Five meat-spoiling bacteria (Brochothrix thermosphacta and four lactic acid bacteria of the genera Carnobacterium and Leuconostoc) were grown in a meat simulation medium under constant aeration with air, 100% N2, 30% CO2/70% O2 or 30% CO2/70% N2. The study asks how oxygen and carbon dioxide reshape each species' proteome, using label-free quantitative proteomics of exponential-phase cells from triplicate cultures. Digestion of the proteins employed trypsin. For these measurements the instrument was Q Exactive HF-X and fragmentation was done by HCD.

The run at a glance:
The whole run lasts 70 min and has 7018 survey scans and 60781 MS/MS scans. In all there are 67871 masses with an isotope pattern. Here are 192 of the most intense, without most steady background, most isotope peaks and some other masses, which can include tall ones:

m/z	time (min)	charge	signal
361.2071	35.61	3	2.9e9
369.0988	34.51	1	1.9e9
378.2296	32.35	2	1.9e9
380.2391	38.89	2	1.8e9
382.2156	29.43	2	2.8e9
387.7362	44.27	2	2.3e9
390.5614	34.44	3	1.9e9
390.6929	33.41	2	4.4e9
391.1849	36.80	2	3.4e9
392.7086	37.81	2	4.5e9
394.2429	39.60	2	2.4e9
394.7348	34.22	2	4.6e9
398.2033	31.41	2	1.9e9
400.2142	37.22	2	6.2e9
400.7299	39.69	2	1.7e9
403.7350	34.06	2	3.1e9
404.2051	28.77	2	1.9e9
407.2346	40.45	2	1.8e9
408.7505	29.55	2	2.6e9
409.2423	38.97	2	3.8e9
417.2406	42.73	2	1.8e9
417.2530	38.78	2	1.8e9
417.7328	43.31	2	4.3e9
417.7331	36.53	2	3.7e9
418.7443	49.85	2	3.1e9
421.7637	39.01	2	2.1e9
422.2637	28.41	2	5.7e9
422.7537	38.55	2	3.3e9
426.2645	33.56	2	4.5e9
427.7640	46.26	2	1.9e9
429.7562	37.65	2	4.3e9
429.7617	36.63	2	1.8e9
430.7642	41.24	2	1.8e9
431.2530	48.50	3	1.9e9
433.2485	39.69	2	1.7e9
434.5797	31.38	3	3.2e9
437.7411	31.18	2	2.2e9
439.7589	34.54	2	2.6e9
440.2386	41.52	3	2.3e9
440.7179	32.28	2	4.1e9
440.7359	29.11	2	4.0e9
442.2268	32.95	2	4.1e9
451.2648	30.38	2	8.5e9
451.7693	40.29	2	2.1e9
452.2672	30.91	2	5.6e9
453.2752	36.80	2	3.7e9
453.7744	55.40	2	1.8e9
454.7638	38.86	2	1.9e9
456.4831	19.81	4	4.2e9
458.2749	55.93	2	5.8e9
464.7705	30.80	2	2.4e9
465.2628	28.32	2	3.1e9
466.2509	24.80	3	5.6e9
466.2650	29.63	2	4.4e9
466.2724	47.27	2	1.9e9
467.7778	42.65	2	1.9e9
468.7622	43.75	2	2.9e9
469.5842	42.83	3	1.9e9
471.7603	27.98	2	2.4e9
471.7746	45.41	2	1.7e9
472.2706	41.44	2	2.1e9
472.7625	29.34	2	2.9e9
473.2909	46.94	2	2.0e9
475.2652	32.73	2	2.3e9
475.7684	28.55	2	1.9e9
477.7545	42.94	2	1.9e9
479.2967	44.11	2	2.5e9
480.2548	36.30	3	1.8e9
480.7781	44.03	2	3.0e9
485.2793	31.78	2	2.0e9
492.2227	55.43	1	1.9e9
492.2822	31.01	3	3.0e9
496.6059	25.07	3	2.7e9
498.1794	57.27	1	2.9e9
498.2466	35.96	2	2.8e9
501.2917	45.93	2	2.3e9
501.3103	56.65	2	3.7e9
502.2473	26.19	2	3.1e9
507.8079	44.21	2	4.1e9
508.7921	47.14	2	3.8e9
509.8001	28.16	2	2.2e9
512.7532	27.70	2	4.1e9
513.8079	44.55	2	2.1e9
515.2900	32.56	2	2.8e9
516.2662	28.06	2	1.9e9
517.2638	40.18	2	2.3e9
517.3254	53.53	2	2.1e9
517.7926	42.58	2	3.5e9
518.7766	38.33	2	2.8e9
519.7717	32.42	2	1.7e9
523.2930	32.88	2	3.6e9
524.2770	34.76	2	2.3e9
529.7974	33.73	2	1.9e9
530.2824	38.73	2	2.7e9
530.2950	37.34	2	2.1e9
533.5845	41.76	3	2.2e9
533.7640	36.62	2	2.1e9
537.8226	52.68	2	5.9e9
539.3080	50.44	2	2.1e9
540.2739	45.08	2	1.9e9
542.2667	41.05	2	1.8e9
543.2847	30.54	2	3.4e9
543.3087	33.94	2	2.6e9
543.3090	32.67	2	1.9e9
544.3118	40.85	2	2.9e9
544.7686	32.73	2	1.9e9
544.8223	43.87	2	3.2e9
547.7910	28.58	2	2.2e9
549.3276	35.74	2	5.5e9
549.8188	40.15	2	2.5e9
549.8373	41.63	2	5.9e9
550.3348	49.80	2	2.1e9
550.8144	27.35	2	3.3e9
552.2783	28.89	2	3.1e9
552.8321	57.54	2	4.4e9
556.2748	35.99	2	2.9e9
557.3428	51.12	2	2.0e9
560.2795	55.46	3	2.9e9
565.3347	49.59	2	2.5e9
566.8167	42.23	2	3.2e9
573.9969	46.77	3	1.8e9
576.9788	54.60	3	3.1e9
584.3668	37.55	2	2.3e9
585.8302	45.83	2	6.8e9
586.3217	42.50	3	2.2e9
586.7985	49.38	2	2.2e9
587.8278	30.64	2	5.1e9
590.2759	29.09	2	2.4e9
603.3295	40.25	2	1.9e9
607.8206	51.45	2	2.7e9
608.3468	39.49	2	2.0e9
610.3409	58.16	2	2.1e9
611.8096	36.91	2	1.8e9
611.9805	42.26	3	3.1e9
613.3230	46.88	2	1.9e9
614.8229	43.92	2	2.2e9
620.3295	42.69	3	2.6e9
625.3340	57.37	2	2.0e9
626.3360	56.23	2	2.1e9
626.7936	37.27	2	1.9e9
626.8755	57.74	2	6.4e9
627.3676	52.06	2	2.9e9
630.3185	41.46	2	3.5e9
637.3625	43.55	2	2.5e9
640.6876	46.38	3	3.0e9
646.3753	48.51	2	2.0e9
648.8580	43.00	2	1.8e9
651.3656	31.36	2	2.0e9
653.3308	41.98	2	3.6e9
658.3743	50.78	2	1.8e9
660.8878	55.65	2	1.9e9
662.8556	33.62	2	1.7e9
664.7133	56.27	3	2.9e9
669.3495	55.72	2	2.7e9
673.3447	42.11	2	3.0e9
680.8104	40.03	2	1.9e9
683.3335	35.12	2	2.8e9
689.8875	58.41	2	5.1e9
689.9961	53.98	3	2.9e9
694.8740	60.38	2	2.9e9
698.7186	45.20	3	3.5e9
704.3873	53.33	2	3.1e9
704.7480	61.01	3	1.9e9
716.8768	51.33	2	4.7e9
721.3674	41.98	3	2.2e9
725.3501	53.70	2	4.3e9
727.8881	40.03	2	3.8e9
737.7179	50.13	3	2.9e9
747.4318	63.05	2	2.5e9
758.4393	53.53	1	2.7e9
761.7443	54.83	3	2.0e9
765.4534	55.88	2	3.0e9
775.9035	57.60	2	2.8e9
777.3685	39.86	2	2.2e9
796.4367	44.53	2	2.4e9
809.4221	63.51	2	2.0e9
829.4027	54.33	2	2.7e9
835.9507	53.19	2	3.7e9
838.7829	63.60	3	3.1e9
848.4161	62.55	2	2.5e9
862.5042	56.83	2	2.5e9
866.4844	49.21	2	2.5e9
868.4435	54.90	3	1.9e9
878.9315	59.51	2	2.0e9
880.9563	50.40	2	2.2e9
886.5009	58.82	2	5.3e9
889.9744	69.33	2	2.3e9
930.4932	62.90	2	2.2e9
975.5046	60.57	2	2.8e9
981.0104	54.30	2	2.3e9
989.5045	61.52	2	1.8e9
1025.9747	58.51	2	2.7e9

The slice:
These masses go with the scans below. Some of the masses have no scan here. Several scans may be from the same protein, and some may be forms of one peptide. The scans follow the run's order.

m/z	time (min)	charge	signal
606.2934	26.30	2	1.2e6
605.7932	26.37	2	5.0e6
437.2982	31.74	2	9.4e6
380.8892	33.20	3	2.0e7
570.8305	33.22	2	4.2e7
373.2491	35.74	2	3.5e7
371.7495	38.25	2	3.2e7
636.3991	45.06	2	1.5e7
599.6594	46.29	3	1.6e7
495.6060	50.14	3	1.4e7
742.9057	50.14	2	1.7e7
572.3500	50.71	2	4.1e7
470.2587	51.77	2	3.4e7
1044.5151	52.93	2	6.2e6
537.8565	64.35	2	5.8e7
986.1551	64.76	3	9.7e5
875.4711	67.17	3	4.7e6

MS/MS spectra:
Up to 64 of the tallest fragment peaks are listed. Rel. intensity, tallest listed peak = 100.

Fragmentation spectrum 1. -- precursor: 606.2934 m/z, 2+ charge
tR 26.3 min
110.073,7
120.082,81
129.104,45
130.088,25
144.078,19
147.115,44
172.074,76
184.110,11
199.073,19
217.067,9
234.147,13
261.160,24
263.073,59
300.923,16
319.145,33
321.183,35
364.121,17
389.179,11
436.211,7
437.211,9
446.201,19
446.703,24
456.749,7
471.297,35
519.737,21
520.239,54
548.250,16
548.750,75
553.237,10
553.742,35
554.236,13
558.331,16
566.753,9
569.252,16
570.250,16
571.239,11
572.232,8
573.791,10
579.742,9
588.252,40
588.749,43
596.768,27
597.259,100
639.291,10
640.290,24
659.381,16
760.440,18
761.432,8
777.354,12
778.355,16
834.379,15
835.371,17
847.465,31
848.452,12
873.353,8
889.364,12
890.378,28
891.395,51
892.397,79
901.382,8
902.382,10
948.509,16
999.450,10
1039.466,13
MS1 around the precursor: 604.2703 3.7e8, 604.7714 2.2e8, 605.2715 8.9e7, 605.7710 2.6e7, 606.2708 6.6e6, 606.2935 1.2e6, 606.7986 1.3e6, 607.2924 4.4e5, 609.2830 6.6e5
Fragment annotation:
147.115 y1+ +K
261.160 y2+ +N
471.297 y4+ +PI
558.331 y5+ +S
659.381 y6+ +T
760.440 y7+ +T
847.465 y8+ +S
948.509 y9+ +T
263.073 b2+ +M[+15.9949]D
364.121 b3+ +T
129.104 y1-H2O+
130.088 y1-NH3+
321.183 y6-H2O++
199.073 b2-CH4SO+
573.791 p-CH4SO++
Proposed sequence: M[+15.9949]DTSTTSPINK via the M+1 peak, probability 99%
Source protein: Winged helix-turn-helix transcriptional regulator (KIJ07_04680, A0ABS7V3Q8)

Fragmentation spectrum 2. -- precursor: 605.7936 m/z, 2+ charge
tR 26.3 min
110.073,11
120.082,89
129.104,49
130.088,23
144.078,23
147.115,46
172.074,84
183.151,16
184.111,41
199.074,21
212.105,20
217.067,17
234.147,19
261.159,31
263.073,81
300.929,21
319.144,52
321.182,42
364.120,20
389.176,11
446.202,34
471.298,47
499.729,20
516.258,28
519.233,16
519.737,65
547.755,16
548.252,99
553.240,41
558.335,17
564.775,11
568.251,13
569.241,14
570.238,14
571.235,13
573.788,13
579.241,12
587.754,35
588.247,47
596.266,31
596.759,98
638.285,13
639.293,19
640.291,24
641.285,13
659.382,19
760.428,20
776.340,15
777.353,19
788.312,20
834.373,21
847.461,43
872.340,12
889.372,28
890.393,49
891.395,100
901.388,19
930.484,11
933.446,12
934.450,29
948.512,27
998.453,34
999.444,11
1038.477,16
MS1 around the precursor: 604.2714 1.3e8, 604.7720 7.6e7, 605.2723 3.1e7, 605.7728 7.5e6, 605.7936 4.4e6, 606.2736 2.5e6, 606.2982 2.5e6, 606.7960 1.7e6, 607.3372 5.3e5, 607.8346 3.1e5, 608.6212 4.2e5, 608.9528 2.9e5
Fragment annotation:
147.115 y1+ +K
261.159 y2+ +N
471.298 y4+ +PI
558.335 y5+ +S
659.382 y6+ +T
760.428 y7+ +T
847.461 y8+ +S
948.512 y9+ +T
263.073 b2+ +M[+15.9949]D
364.120 b3+ +T
129.104 y1-H2O+
130.088 y1-NH3+
199.074 b2-CH4SO+
Proposed sequence: M[+15.9949]DTSTTSPINK, probability 99%
Source protein: Winged helix-turn-helix transcriptional regulator (KIJ07_04680, A0ABS7V3Q8)
Likely interfering peptide: NGFGGHAMDSSK (2+, m/z 604.27): b2+ 172.074, y2+ 234.147, b3+ 319.144, y3+ 321.182, y6+ 638.285, b7+ 641.285

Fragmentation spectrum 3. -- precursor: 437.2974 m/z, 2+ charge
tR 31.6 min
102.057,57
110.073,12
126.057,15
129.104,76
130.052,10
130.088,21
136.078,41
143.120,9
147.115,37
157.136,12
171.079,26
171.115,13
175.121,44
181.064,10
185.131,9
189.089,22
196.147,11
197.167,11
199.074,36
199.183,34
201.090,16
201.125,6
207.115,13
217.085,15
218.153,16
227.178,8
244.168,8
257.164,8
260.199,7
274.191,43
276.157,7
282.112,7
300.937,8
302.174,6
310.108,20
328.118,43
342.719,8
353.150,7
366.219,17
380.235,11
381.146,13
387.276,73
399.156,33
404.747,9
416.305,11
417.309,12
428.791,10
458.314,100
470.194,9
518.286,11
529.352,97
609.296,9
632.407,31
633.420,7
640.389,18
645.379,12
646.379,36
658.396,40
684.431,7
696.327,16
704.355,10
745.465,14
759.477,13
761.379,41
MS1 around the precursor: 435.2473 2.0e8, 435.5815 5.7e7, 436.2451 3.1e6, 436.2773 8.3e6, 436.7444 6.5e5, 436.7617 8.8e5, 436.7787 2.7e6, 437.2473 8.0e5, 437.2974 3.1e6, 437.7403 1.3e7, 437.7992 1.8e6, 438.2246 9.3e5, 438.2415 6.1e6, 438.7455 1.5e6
Fragment annotation:
147.115 y1+ +K
218.153 y2+ +A
632.407 y6+
130.088 y1-NH3+
201.125 y2-NH3+
Proposed sequence: KISTIIAK, probability 90%
Source protein: CBS domain-containing protein (KII88_09095, A0AB35G1G5)

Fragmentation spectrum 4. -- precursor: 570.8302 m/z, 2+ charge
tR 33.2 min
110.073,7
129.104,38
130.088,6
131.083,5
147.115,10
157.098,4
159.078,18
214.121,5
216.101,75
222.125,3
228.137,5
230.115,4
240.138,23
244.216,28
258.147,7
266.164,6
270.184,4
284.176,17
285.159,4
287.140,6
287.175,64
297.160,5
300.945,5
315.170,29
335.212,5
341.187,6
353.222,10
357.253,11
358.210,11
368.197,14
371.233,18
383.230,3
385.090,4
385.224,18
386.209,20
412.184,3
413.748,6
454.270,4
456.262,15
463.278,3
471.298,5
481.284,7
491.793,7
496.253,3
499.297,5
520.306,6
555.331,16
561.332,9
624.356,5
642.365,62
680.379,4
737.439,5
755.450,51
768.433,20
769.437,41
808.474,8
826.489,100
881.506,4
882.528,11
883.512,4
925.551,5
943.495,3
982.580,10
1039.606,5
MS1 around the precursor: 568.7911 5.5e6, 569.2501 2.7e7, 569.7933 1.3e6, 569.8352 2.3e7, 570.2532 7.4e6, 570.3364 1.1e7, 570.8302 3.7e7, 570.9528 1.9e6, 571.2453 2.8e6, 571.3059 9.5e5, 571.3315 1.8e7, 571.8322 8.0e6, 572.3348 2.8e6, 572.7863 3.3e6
Fragment annotation:
147.115 y1+ +K
284.176 y2+ +H
385.224 y3+ +T
456.262 y4+ +A
555.331 y5+ +V
642.365 y6+ +S
755.450 y7+ +L
826.489 y8+ +A
413.748 y8++
925.551 y9+ +V
463.278 y9++
982.580 y10+ +G
491.793 y10++
1039.606 y11+ +G
520.306 y11++
159.078 b2+ +TG
216.101 b3+ +G
315.170 b4+ +V
386.209 b5+ +A
499.297 b6+ +L
129.104 y1-H2O+
130.088 y1-NH3+
266.164 y2-H2O+
624.356 y6-H2O+
737.439 y7-H2O+
808.474 y8-H2O+
297.160 b4-H2O+
368.197 b5-H2O+
481.284 b6-H2O+
131.083 a2+
287.175 a4+
358.210 a5+
471.298 a6+
157.098 internal-GV
214.121 internal-GGV
228.137 internal-GVA
240.138 internal-SVA-H2O
258.147 internal-SVA
285.159 internal-GGVA
371.233 internal-VALS
110.073 H immonium
Proposed sequence: TGGVALSVATHK, probability 99%
Source protein: CBS domain-containing protein (KII88_09095, A0AB35G1G5)

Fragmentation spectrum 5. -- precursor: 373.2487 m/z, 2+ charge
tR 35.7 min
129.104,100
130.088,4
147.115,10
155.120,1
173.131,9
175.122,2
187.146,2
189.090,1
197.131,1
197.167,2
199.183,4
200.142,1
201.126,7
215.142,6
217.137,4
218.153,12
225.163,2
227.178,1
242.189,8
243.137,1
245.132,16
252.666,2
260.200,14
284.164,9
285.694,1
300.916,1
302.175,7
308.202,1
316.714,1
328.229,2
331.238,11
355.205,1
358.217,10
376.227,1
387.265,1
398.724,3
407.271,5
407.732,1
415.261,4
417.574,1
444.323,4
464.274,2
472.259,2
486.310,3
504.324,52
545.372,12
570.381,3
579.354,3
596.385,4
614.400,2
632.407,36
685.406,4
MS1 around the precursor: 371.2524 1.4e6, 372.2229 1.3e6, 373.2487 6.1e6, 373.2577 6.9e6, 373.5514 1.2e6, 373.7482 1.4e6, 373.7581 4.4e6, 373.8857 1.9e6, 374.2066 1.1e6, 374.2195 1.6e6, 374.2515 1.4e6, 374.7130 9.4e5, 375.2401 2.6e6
Compared with scan 3, this peptide measures about 128.10 Da lighter. Shared peaks include that scan's y1+, y2+ and y6+.
Fragment annotation:
147.115 y1+ +K
218.153 y2+ +A
331.238 y3+ +I
444.323 y4+ +I
545.372 y5+ +T
632.407 y6+ +S
201.126 b2+ +IS
302.175 b3+ +T
415.261 b4+ +I
129.104 y1-H2O+
130.088 y1-NH3+
200.142 y2-H2O+
614.400 y6-H2O+
284.164 b3-H2O+
173.131 a2+
387.265 a4+
328.229 internal-TII
Proposed sequence: ISTIIAK, probability 98%
Source protein: CBS domain-containing protein (KII88_09095, A0AB35G1G5)

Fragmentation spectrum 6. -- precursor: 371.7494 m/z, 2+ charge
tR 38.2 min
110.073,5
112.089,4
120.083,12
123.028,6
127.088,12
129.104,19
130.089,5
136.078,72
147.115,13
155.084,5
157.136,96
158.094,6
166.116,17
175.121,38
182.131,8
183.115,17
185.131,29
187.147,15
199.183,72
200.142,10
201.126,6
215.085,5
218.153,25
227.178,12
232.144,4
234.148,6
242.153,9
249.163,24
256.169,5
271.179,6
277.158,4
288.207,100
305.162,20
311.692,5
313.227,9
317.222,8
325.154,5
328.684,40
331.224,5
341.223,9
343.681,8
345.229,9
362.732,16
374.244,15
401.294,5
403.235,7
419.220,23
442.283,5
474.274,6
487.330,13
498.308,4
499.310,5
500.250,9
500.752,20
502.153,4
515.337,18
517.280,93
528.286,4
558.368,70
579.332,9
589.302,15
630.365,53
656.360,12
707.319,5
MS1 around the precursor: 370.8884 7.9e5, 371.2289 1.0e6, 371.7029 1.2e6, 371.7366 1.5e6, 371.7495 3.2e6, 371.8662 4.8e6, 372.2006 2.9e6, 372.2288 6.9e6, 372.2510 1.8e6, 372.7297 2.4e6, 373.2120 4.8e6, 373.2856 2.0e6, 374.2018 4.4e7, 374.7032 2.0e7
Fragment annotation:
147.115 y1+ +K
218.153 y2+ +A
317.222 y3+ +V
374.244 y4+ +G
487.330 y5+ +L
558.368 y6+ +A
185.131 b2+ +AI
256.169 b3+ +A
129.104 y1-H2O+
130.089 y1-NH3+
200.142 y2-H2O+
201.126 y2-NH3+
157.136 a2+
242.153 internal-ALG
341.223 internal-ALGV
Proposed sequence: AIALGVAK, probability 95%
Source protein: Class II fructose-1,6-bisphosphate aldolase (fba, A0ABS7V273)

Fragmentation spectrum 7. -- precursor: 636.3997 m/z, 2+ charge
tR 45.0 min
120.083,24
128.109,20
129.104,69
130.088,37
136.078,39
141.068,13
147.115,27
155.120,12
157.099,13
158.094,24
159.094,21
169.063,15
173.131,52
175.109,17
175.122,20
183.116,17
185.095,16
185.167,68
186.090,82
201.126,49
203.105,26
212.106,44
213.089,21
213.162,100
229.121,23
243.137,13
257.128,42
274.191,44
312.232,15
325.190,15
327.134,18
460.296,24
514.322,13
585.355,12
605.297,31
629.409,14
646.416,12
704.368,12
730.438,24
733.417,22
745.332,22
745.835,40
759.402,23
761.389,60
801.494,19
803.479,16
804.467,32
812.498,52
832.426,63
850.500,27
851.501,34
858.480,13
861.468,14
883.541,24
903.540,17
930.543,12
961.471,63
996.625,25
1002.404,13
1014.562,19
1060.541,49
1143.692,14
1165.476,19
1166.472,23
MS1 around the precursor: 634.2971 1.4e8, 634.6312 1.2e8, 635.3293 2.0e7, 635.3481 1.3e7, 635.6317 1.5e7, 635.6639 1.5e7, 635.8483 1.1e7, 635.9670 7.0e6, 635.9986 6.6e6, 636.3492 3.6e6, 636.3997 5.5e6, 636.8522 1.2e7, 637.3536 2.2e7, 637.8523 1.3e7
Fragment annotation:
147.115 y1+ +K
1143.692 y11+
460.296 b4+
812.498 b8+
883.541 b9+ +A
996.625 b10+ +I
129.104 y1-H2O+
130.088 y1-NH3+
120.083 F immonium
Proposed sequence: KFLAPGVVAIEK, probability 90%
Source protein: Class II fructose-1,6-bisphosphate aldolase (fba, A0ABS7V273)

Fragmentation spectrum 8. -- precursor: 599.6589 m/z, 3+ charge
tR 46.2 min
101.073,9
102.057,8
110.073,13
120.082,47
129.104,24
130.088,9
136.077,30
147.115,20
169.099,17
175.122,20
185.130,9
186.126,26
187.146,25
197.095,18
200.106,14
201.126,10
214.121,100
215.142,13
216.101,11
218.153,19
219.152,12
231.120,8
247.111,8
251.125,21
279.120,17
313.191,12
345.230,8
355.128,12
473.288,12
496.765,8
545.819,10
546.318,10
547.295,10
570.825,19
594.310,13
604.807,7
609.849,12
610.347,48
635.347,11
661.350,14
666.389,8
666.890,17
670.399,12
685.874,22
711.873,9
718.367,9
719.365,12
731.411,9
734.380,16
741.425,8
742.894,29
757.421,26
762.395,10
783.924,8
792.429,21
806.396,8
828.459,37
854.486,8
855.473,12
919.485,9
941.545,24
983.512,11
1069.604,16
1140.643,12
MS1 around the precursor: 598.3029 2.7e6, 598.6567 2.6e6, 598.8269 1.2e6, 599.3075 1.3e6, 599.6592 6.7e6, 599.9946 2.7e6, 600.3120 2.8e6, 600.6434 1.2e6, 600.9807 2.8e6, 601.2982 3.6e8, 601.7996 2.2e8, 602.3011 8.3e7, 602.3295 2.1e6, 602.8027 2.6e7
Fragment annotation:
175.122 y1+ +R
345.230 y3+ +AV
473.288 y4+ +Q
610.347 y5+ +H
757.421 y6+ +F
828.459 y7+ +A
941.545 y8+ +L
1069.604 y9+ +Q
1140.643 y10+ +A
570.825 y10++
635.347 y11++ +E
685.874 y12++ +T
742.894 y13++ +N
792.429 y14++ +V
214.121 b2+ +VN
313.191 b3+ +V
762.395 b14++
734.380 y13-NH3++
197.095 b2-NH3+
718.367 b13-NH3++
186.126 a2+
185.130 internal-LA
200.106 internal-AQ
216.101 internal-NT
101.073 Q immonium
102.057 E immonium
110.073 H immonium
120.082 F immonium
Proposed sequence: VNVNTEAQLAFHQAVR, probability 99%
Source protein: Class II fructose-1,6-bisphosphate aldolase (fba, A0ABS7V273)

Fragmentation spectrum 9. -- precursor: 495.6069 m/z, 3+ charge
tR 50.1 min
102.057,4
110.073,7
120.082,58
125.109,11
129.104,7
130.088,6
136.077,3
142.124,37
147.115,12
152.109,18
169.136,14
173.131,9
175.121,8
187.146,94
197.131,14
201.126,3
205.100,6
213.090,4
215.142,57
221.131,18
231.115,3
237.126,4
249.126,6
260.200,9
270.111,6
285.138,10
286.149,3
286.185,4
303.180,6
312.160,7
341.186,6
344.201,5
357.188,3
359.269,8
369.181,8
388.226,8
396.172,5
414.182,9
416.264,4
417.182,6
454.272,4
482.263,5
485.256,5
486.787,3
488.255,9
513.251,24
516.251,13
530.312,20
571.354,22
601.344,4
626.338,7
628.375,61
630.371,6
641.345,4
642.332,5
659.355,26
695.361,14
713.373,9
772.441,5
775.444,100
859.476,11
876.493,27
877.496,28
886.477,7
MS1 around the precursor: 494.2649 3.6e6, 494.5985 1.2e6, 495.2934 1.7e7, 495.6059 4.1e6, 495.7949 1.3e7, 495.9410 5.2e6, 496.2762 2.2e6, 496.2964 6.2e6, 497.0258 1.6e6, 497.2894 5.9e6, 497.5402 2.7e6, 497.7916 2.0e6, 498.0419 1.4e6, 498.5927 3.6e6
Fragment annotation:
175.121 y1+ +R
303.180 y2+ +Q
416.264 y3+ +L
530.312 y4+ +N
659.355 y5+ +E
772.441 y6+ +I
859.476 y7+ +S
486.787 y8++ +I
285.138 b2+ +HF
414.182 b3+ +E
513.251 b4+ +V
626.338 b5+ +I
713.373 b6+ +S
357.188 b6++
641.345 y5-H2O+
642.332 y5-NH3+
396.172 b3-H2O+
695.361 b6-H2O+
485.256 a4+
102.057 E immonium
110.073 H immonium
120.082 F immonium
Proposed sequence: HFEVISIENLQR, probability 99%
Source protein: CBS domain-containing protein (KII88_09095, A0AB35G1G5)
Likely interfering peptide: LTFGPDVIK (2+, m/z 495.29): y1+ 147.115, b2+ 215.142, y2+ 260.200, y3+ 359.269, y5+ 571.354, y6+ 628.375, y7+ 775.444, y8+ 876.493

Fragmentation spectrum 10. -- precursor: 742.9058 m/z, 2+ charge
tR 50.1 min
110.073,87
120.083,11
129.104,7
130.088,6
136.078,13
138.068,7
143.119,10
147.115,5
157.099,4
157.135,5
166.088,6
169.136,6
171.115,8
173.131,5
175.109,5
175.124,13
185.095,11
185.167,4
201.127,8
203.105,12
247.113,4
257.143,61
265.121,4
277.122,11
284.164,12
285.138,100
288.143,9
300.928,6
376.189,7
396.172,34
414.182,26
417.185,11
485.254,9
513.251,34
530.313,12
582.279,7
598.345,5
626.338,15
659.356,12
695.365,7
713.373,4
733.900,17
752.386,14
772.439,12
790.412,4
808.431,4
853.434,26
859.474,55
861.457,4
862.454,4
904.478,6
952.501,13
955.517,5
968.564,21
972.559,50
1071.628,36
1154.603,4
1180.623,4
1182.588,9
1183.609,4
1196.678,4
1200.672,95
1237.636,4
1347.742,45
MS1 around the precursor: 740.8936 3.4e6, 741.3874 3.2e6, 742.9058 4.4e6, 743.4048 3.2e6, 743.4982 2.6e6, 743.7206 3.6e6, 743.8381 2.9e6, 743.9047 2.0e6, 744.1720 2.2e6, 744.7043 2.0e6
The same neutral mass as scan 9, at another charge and at about the same time. Recurring here: scan 9's b4+, b5+, b6+, y1+, y4+, y5+, y6+ and y7+.
Fragment annotation:
175.124 y1+ +R
530.313 y4+ +NLQ
659.356 y5+ +E
772.439 y6+ +I
859.474 y7+ +S
972.559 y8+ +I
1071.628 y9+ +V
1200.672 y10+ +E
1347.742 y11+ +F
285.138 b2+ +HF
414.182 b3+ +E
513.251 b4+ +V
626.338 b5+ +I
713.373 b6+ +S
396.172 b3-H2O+
695.365 b6-H2O+
257.143 a2+
485.254 a4+
598.345 a5+
733.900 p-H2O++
173.131 internal-IS-CO
201.127 internal-IS
277.122 internal-FE
376.189 internal-FEV
110.073 H immonium
120.083 F immonium
Proposed sequence: HFEVISIENLQR, probability 99%
Source protein: CBS domain-containing protein (KII88_09095, A0AB35G1G5)

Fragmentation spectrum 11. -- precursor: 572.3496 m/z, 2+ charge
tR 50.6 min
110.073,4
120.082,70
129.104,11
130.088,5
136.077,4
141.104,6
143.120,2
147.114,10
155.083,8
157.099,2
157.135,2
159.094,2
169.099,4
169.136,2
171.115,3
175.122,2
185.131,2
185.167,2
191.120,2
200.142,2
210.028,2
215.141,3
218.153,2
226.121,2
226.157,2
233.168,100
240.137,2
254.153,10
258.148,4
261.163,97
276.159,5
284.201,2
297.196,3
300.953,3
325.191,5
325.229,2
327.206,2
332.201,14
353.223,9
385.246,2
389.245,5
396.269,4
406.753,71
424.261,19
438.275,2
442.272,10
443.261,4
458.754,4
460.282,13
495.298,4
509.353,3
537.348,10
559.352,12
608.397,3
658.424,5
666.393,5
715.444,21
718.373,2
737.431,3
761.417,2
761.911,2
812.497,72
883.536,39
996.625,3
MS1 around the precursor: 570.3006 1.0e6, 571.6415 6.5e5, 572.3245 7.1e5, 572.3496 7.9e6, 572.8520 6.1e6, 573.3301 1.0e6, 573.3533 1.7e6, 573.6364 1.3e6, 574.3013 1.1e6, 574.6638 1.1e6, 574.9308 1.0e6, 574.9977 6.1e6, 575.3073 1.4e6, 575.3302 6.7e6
Fragment annotation:
147.114 y1+ +K
276.159 y2+ +E
389.245 y3+ +I
460.282 y4+ +A
559.352 y5+ +V
658.424 y6+ +V
715.444 y7+ +G
812.497 y8+ +P
406.753 y8++
883.536 y9+ +A
442.272 y9++
996.625 y10+ +L
261.163 b2+ +FL
332.201 b3+ +A
129.104 y1-H2O+
130.088 y1-NH3+
258.148 y2-H2O+
233.168 a2+
141.104 internal-AP-CO
143.120 internal-VA-CO
155.083 internal-PG
157.099 internal-GV
157.135 internal-LA-CO
169.099 internal-AP
171.115 internal-VA
185.131 internal-LA
226.121 internal-APG
254.153 internal-PGV
284.201 internal-VAI
325.191 internal-APGV
327.206 internal-GVVA
353.223 internal-PGVV
424.261 internal-PGVVA
537.348 internal-PGVVAI
120.082 F immonium
Proposed sequence: FLAPGVVAIEK, probability 99%
Source protein: Class II fructose-1,6-bisphosphate aldolase (fba, A0ABS7V273)

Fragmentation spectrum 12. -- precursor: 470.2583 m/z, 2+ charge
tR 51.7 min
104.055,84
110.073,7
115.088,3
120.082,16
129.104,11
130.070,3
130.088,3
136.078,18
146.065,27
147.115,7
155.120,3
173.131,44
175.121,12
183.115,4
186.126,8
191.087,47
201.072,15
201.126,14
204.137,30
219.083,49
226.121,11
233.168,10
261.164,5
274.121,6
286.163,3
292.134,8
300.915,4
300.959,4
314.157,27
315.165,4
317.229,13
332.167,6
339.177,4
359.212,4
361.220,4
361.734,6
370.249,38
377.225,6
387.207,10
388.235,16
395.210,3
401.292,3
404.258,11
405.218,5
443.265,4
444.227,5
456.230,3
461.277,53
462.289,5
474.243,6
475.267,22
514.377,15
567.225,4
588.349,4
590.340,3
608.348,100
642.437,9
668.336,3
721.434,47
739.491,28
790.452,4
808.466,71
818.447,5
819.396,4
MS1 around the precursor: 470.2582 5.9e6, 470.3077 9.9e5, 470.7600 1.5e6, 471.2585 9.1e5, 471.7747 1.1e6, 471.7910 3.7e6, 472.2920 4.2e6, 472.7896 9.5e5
Fragment annotation:
147.115 y1+ +K
204.137 y2+ +G
404.258 y4+ +SI
461.277 y5+ +G
608.348 y6+ +F
721.434 y7+ +I
361.220 y7++
808.466 y8+ +S
219.083 b2+ +MS
332.167 b3+ +I
129.104 y1-H2O+
130.088 y1-NH3+
186.126 y2-H2O+
443.265 y5-H2O+
590.340 y6-H2O+
790.452 y8-H2O+
201.072 b2-H2O+
314.157 b3-H2O+
191.087 a2+
173.131 internal-SI-CO
183.115 internal-SI-H2O
201.126 internal-SI
233.168 internal-IF-CO
261.164 internal-IF
274.121 internal-FGS-H2O
292.134 internal-FGS
405.218 internal-SIFG
104.055 M immonium
120.082 F immonium
Proposed sequence: MSIFGSIGK, probability 99%
Source protein: Class II fructose-1,6-bisphosphate aldolase (fba, A0ABS7V273)

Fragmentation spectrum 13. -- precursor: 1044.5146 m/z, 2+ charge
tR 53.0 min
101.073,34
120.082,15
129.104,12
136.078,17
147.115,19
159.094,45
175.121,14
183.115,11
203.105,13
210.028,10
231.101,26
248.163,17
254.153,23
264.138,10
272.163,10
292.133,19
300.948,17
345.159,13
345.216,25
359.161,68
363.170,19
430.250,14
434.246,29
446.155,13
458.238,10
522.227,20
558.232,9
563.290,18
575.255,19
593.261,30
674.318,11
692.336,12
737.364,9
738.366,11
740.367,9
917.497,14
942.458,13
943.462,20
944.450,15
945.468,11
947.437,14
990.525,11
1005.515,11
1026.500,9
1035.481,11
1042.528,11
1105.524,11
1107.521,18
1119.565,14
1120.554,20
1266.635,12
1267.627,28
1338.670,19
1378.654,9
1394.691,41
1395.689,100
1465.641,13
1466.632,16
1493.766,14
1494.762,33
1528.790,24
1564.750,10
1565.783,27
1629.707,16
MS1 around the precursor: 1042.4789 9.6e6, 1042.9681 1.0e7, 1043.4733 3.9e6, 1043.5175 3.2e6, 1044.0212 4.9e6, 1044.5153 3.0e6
Fragment annotation:
147.115 y1+ +K
248.163 y2+ +T
434.246 y3+ +W
563.290 y4+ +E
1005.515 y8+
1119.565 y9+ +N
1266.635 y10+ +F
1394.691 y12+ +GA
1493.766 y13+ +V
231.101 b2+ +TE
359.161 b3+ +Q
522.227 b4+ +Y
593.261 b5+ +A
692.336 b6+ +V
129.104 y1-H2O+
575.255 b5-H2O+
674.318 b6-H2O+
203.105 a2+
363.170 internal-QYA
101.073 Q immonium
120.082 F immonium
136.078 Y immonium
159.094 W immonium
1395.689 y12+ 13C
1494.762 y13+ 13C
Proposed sequence: TEQYAVGAFNTNNLEWTK via the M+2 peak, probability 85% / TEQYAVGAFN[+0.9840]TNNLEWTK via the M+1 peak, probability 15%
Source protein: Class II fructose-1,6-bisphosphate aldolase (fba, A0ABS7V273)

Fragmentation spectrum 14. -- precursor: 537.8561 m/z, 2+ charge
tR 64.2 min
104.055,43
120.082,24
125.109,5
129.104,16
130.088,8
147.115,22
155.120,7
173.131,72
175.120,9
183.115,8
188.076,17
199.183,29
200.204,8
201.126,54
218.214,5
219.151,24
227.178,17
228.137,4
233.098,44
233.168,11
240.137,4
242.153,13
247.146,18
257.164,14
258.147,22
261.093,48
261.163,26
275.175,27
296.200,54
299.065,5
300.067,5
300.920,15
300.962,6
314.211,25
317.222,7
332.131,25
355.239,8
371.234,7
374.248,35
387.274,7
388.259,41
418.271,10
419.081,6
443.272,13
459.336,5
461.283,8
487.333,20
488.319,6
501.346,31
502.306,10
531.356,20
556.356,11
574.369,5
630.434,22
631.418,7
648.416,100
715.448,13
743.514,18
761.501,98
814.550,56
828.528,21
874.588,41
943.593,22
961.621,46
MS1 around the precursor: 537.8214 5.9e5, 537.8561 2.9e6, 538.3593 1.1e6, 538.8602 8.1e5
Fragment annotation:
147.115 y1+ +K
275.175 y2+ +Q
388.259 y3+ +L
501.346 y4+ +L
648.416 y5+ +F
761.501 y6+ +L
874.588 y7+ +I
961.621 y8+ +S
201.126 b2+ +LS
314.211 b3+ +I
574.369 b5+ +LF
129.104 y1-H2O+
130.088 y1-NH3+
257.164 y2-H2O+
258.147 y2-NH3+
371.234 y3-NH3+
183.115 b2-H2O+
296.200 b3-H2O+
556.356 b5-H2O+
173.131 a2+
199.183 internal-IL-CO
227.178 internal-IL
233.168 internal-LF-CO
242.153 internal-LQ
261.163 internal-LF
355.239 internal-LLQ
374.248 internal-ILF
461.283 internal-SILF
487.333 internal-ILFL
502.306 internal-FLLQ
120.082 F immonium
Proposed sequence: LSILFLLQK, probability 99%
Source protein: Winged helix-turn-helix transcriptional regulator (KIJ07_04680, A0ABS7V3Q8)
Likely interfering peptide: MEALVLTGIK (2+, m/z 537.82): b2+ 261.093, y3+ 317.222, b3+ 332.131, y4+ 418.271, y5+ 531.356, y7+ 743.514, y8+ 814.550, y9+ 943.593

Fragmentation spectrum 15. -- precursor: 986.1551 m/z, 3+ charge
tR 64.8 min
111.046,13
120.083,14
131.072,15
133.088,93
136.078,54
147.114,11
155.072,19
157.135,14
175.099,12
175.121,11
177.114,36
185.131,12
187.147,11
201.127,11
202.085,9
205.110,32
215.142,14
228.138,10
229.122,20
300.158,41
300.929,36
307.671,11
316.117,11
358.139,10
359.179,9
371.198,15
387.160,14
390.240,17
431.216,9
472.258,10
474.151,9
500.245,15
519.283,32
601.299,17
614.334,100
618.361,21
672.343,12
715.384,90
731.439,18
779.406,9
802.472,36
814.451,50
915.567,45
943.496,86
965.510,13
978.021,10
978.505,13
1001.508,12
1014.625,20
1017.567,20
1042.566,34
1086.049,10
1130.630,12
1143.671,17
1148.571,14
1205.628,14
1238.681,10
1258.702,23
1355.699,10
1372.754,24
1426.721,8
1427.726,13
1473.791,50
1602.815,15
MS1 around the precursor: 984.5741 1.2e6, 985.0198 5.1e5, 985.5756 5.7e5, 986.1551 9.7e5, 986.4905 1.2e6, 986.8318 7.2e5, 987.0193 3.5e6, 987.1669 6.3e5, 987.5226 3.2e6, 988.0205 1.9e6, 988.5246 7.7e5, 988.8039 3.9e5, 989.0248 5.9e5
Fragment annotation: no assignments
Proposed sequence: none found

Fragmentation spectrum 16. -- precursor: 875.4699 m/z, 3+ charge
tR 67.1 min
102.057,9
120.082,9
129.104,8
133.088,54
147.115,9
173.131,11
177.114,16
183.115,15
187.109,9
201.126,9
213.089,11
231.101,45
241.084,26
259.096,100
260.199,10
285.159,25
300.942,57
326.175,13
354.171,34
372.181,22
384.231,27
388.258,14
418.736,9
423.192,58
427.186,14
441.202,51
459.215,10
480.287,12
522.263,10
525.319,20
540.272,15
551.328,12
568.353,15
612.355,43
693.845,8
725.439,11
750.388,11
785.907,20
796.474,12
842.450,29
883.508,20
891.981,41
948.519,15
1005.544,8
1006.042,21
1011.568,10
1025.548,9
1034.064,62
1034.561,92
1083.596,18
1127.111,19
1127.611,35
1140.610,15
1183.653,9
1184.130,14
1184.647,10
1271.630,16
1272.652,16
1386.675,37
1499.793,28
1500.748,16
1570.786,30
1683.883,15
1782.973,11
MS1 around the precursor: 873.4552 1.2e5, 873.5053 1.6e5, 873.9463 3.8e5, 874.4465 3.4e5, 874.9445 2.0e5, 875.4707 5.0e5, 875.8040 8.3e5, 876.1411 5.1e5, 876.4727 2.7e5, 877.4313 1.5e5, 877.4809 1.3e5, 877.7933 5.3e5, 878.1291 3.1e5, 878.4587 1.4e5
Fragment annotation:
147.115 y1+ +K
260.199 y2+ +L
388.258 y3+ +Q
525.319 y4+ +H
612.355 y5+ +S
725.439 y6+ +I
796.474 y7+ +A
883.508 y8+ +S
1011.568 y9+ +Q
1140.610 y10+ +E
1386.675 y12+ +DM
693.845 y12++
1499.793 y13+ +L
750.388 y13++
1570.786 y14+ +A
785.907 y14++
1683.883 y15+ +L
842.450 y15++
1782.973 y16+ +V
891.981 y16++
948.519 y17++ +I
1005.544 y18++ +N
1034.064 y19++ +G
1083.596 y20++ +V
1127.111 y21++ +S
1183.653 y22++ +L
259.096 b2+ +EE
372.181 b3+ +L
459.215 b4+ +S
129.104 y1-H2O+
1025.548 y19-NH3++
241.084 b2-H2O+
354.171 b3-H2O+
441.202 b4-H2O+
540.272 b5-H2O+
102.057 a1+
231.101 a2+
173.131 internal-LS-CO
183.115 internal-LS-H2O
187.109 internal-SV
201.126 internal-LS
285.159 internal-GNI
384.231 internal-VGNI
1034.561 y19++ 13C
1127.611 y21++ 13C
Proposed sequence: EELSVGNIVLALDMEQSAISHQLK, probability 99%
Source protein: Winged helix-turn-helix transcriptional regulator (KIJ07_04680, A0ABS7V3Q8)

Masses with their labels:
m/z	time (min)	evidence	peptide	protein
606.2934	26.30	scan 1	M[+15.9949]DTSTTSPINK via the M+1 peak	Winged helix-turn-helix transcriptional regulator (A0ABS7V3Q8)
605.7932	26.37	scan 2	M[+15.9949]DTSTTSPINK	Winged helix-turn-helix transcriptional regulator (A0ABS7V3Q8)
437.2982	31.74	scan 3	KISTIIAK	CBS domain-containing protein (A0AB35G1G5)
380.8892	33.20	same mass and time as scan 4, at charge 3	TGGVALSVATHK	CBS domain-containing protein (A0AB35G1G5)
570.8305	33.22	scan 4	TGGVALSVATHK	CBS domain-containing protein (A0AB35G1G5)
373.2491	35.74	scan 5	ISTIIAK	CBS domain-containing protein (A0AB35G1G5)
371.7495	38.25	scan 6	AIALGVAK	fba
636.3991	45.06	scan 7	KFLAPGVVAIEK	fba
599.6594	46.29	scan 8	VNVNTEAQLAFHQAVR	fba
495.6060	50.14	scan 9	HFEVISIENLQR	CBS domain-containing protein (A0AB35G1G5)
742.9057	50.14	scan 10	HFEVISIENLQR	CBS domain-containing protein (A0AB35G1G5)
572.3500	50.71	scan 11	FLAPGVVAIEK	fba
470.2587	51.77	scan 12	MSIFGSIGK	fba
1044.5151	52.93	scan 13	TEQYAVGAFNTNNLEWTK via the M+2 peak	fba
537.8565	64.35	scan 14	LSILFLLQK	Winged helix-turn-helix transcriptional regulator (A0ABS7V3Q8)
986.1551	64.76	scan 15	unknown	-
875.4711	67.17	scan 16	EELSVGNIVLALDMEQSAISHQLK	Winged helix-turn-helix transcriptional regulator (A0ABS7V3Q8)

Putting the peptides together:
- Scans 1, 2, 14 and 16: 3 peptides of Winged helix-turn-helix transcriptional regulator (KIJ07_04680, A0ABS7V3Q8). These scans cover residues 1-11 and 30-62 of its 104 residues.
- Scans 3, 4, 5, 9 and 10: 4 peptides of CBS domain-containing protein (KII88_09095, A0AB35G1G5). These scans cover residues 133-144, 151-158 and 201-212 of its 214 residues.
- Scans 6, 7, 8, 11, 12 and 13: 6 peptides of Class II fructose-1,6-bisphosphate aldolase (fba, A0ABS7V273). These scans cover residues 15-32, 226-249, 267-278 and 284-292 of its 295 residues.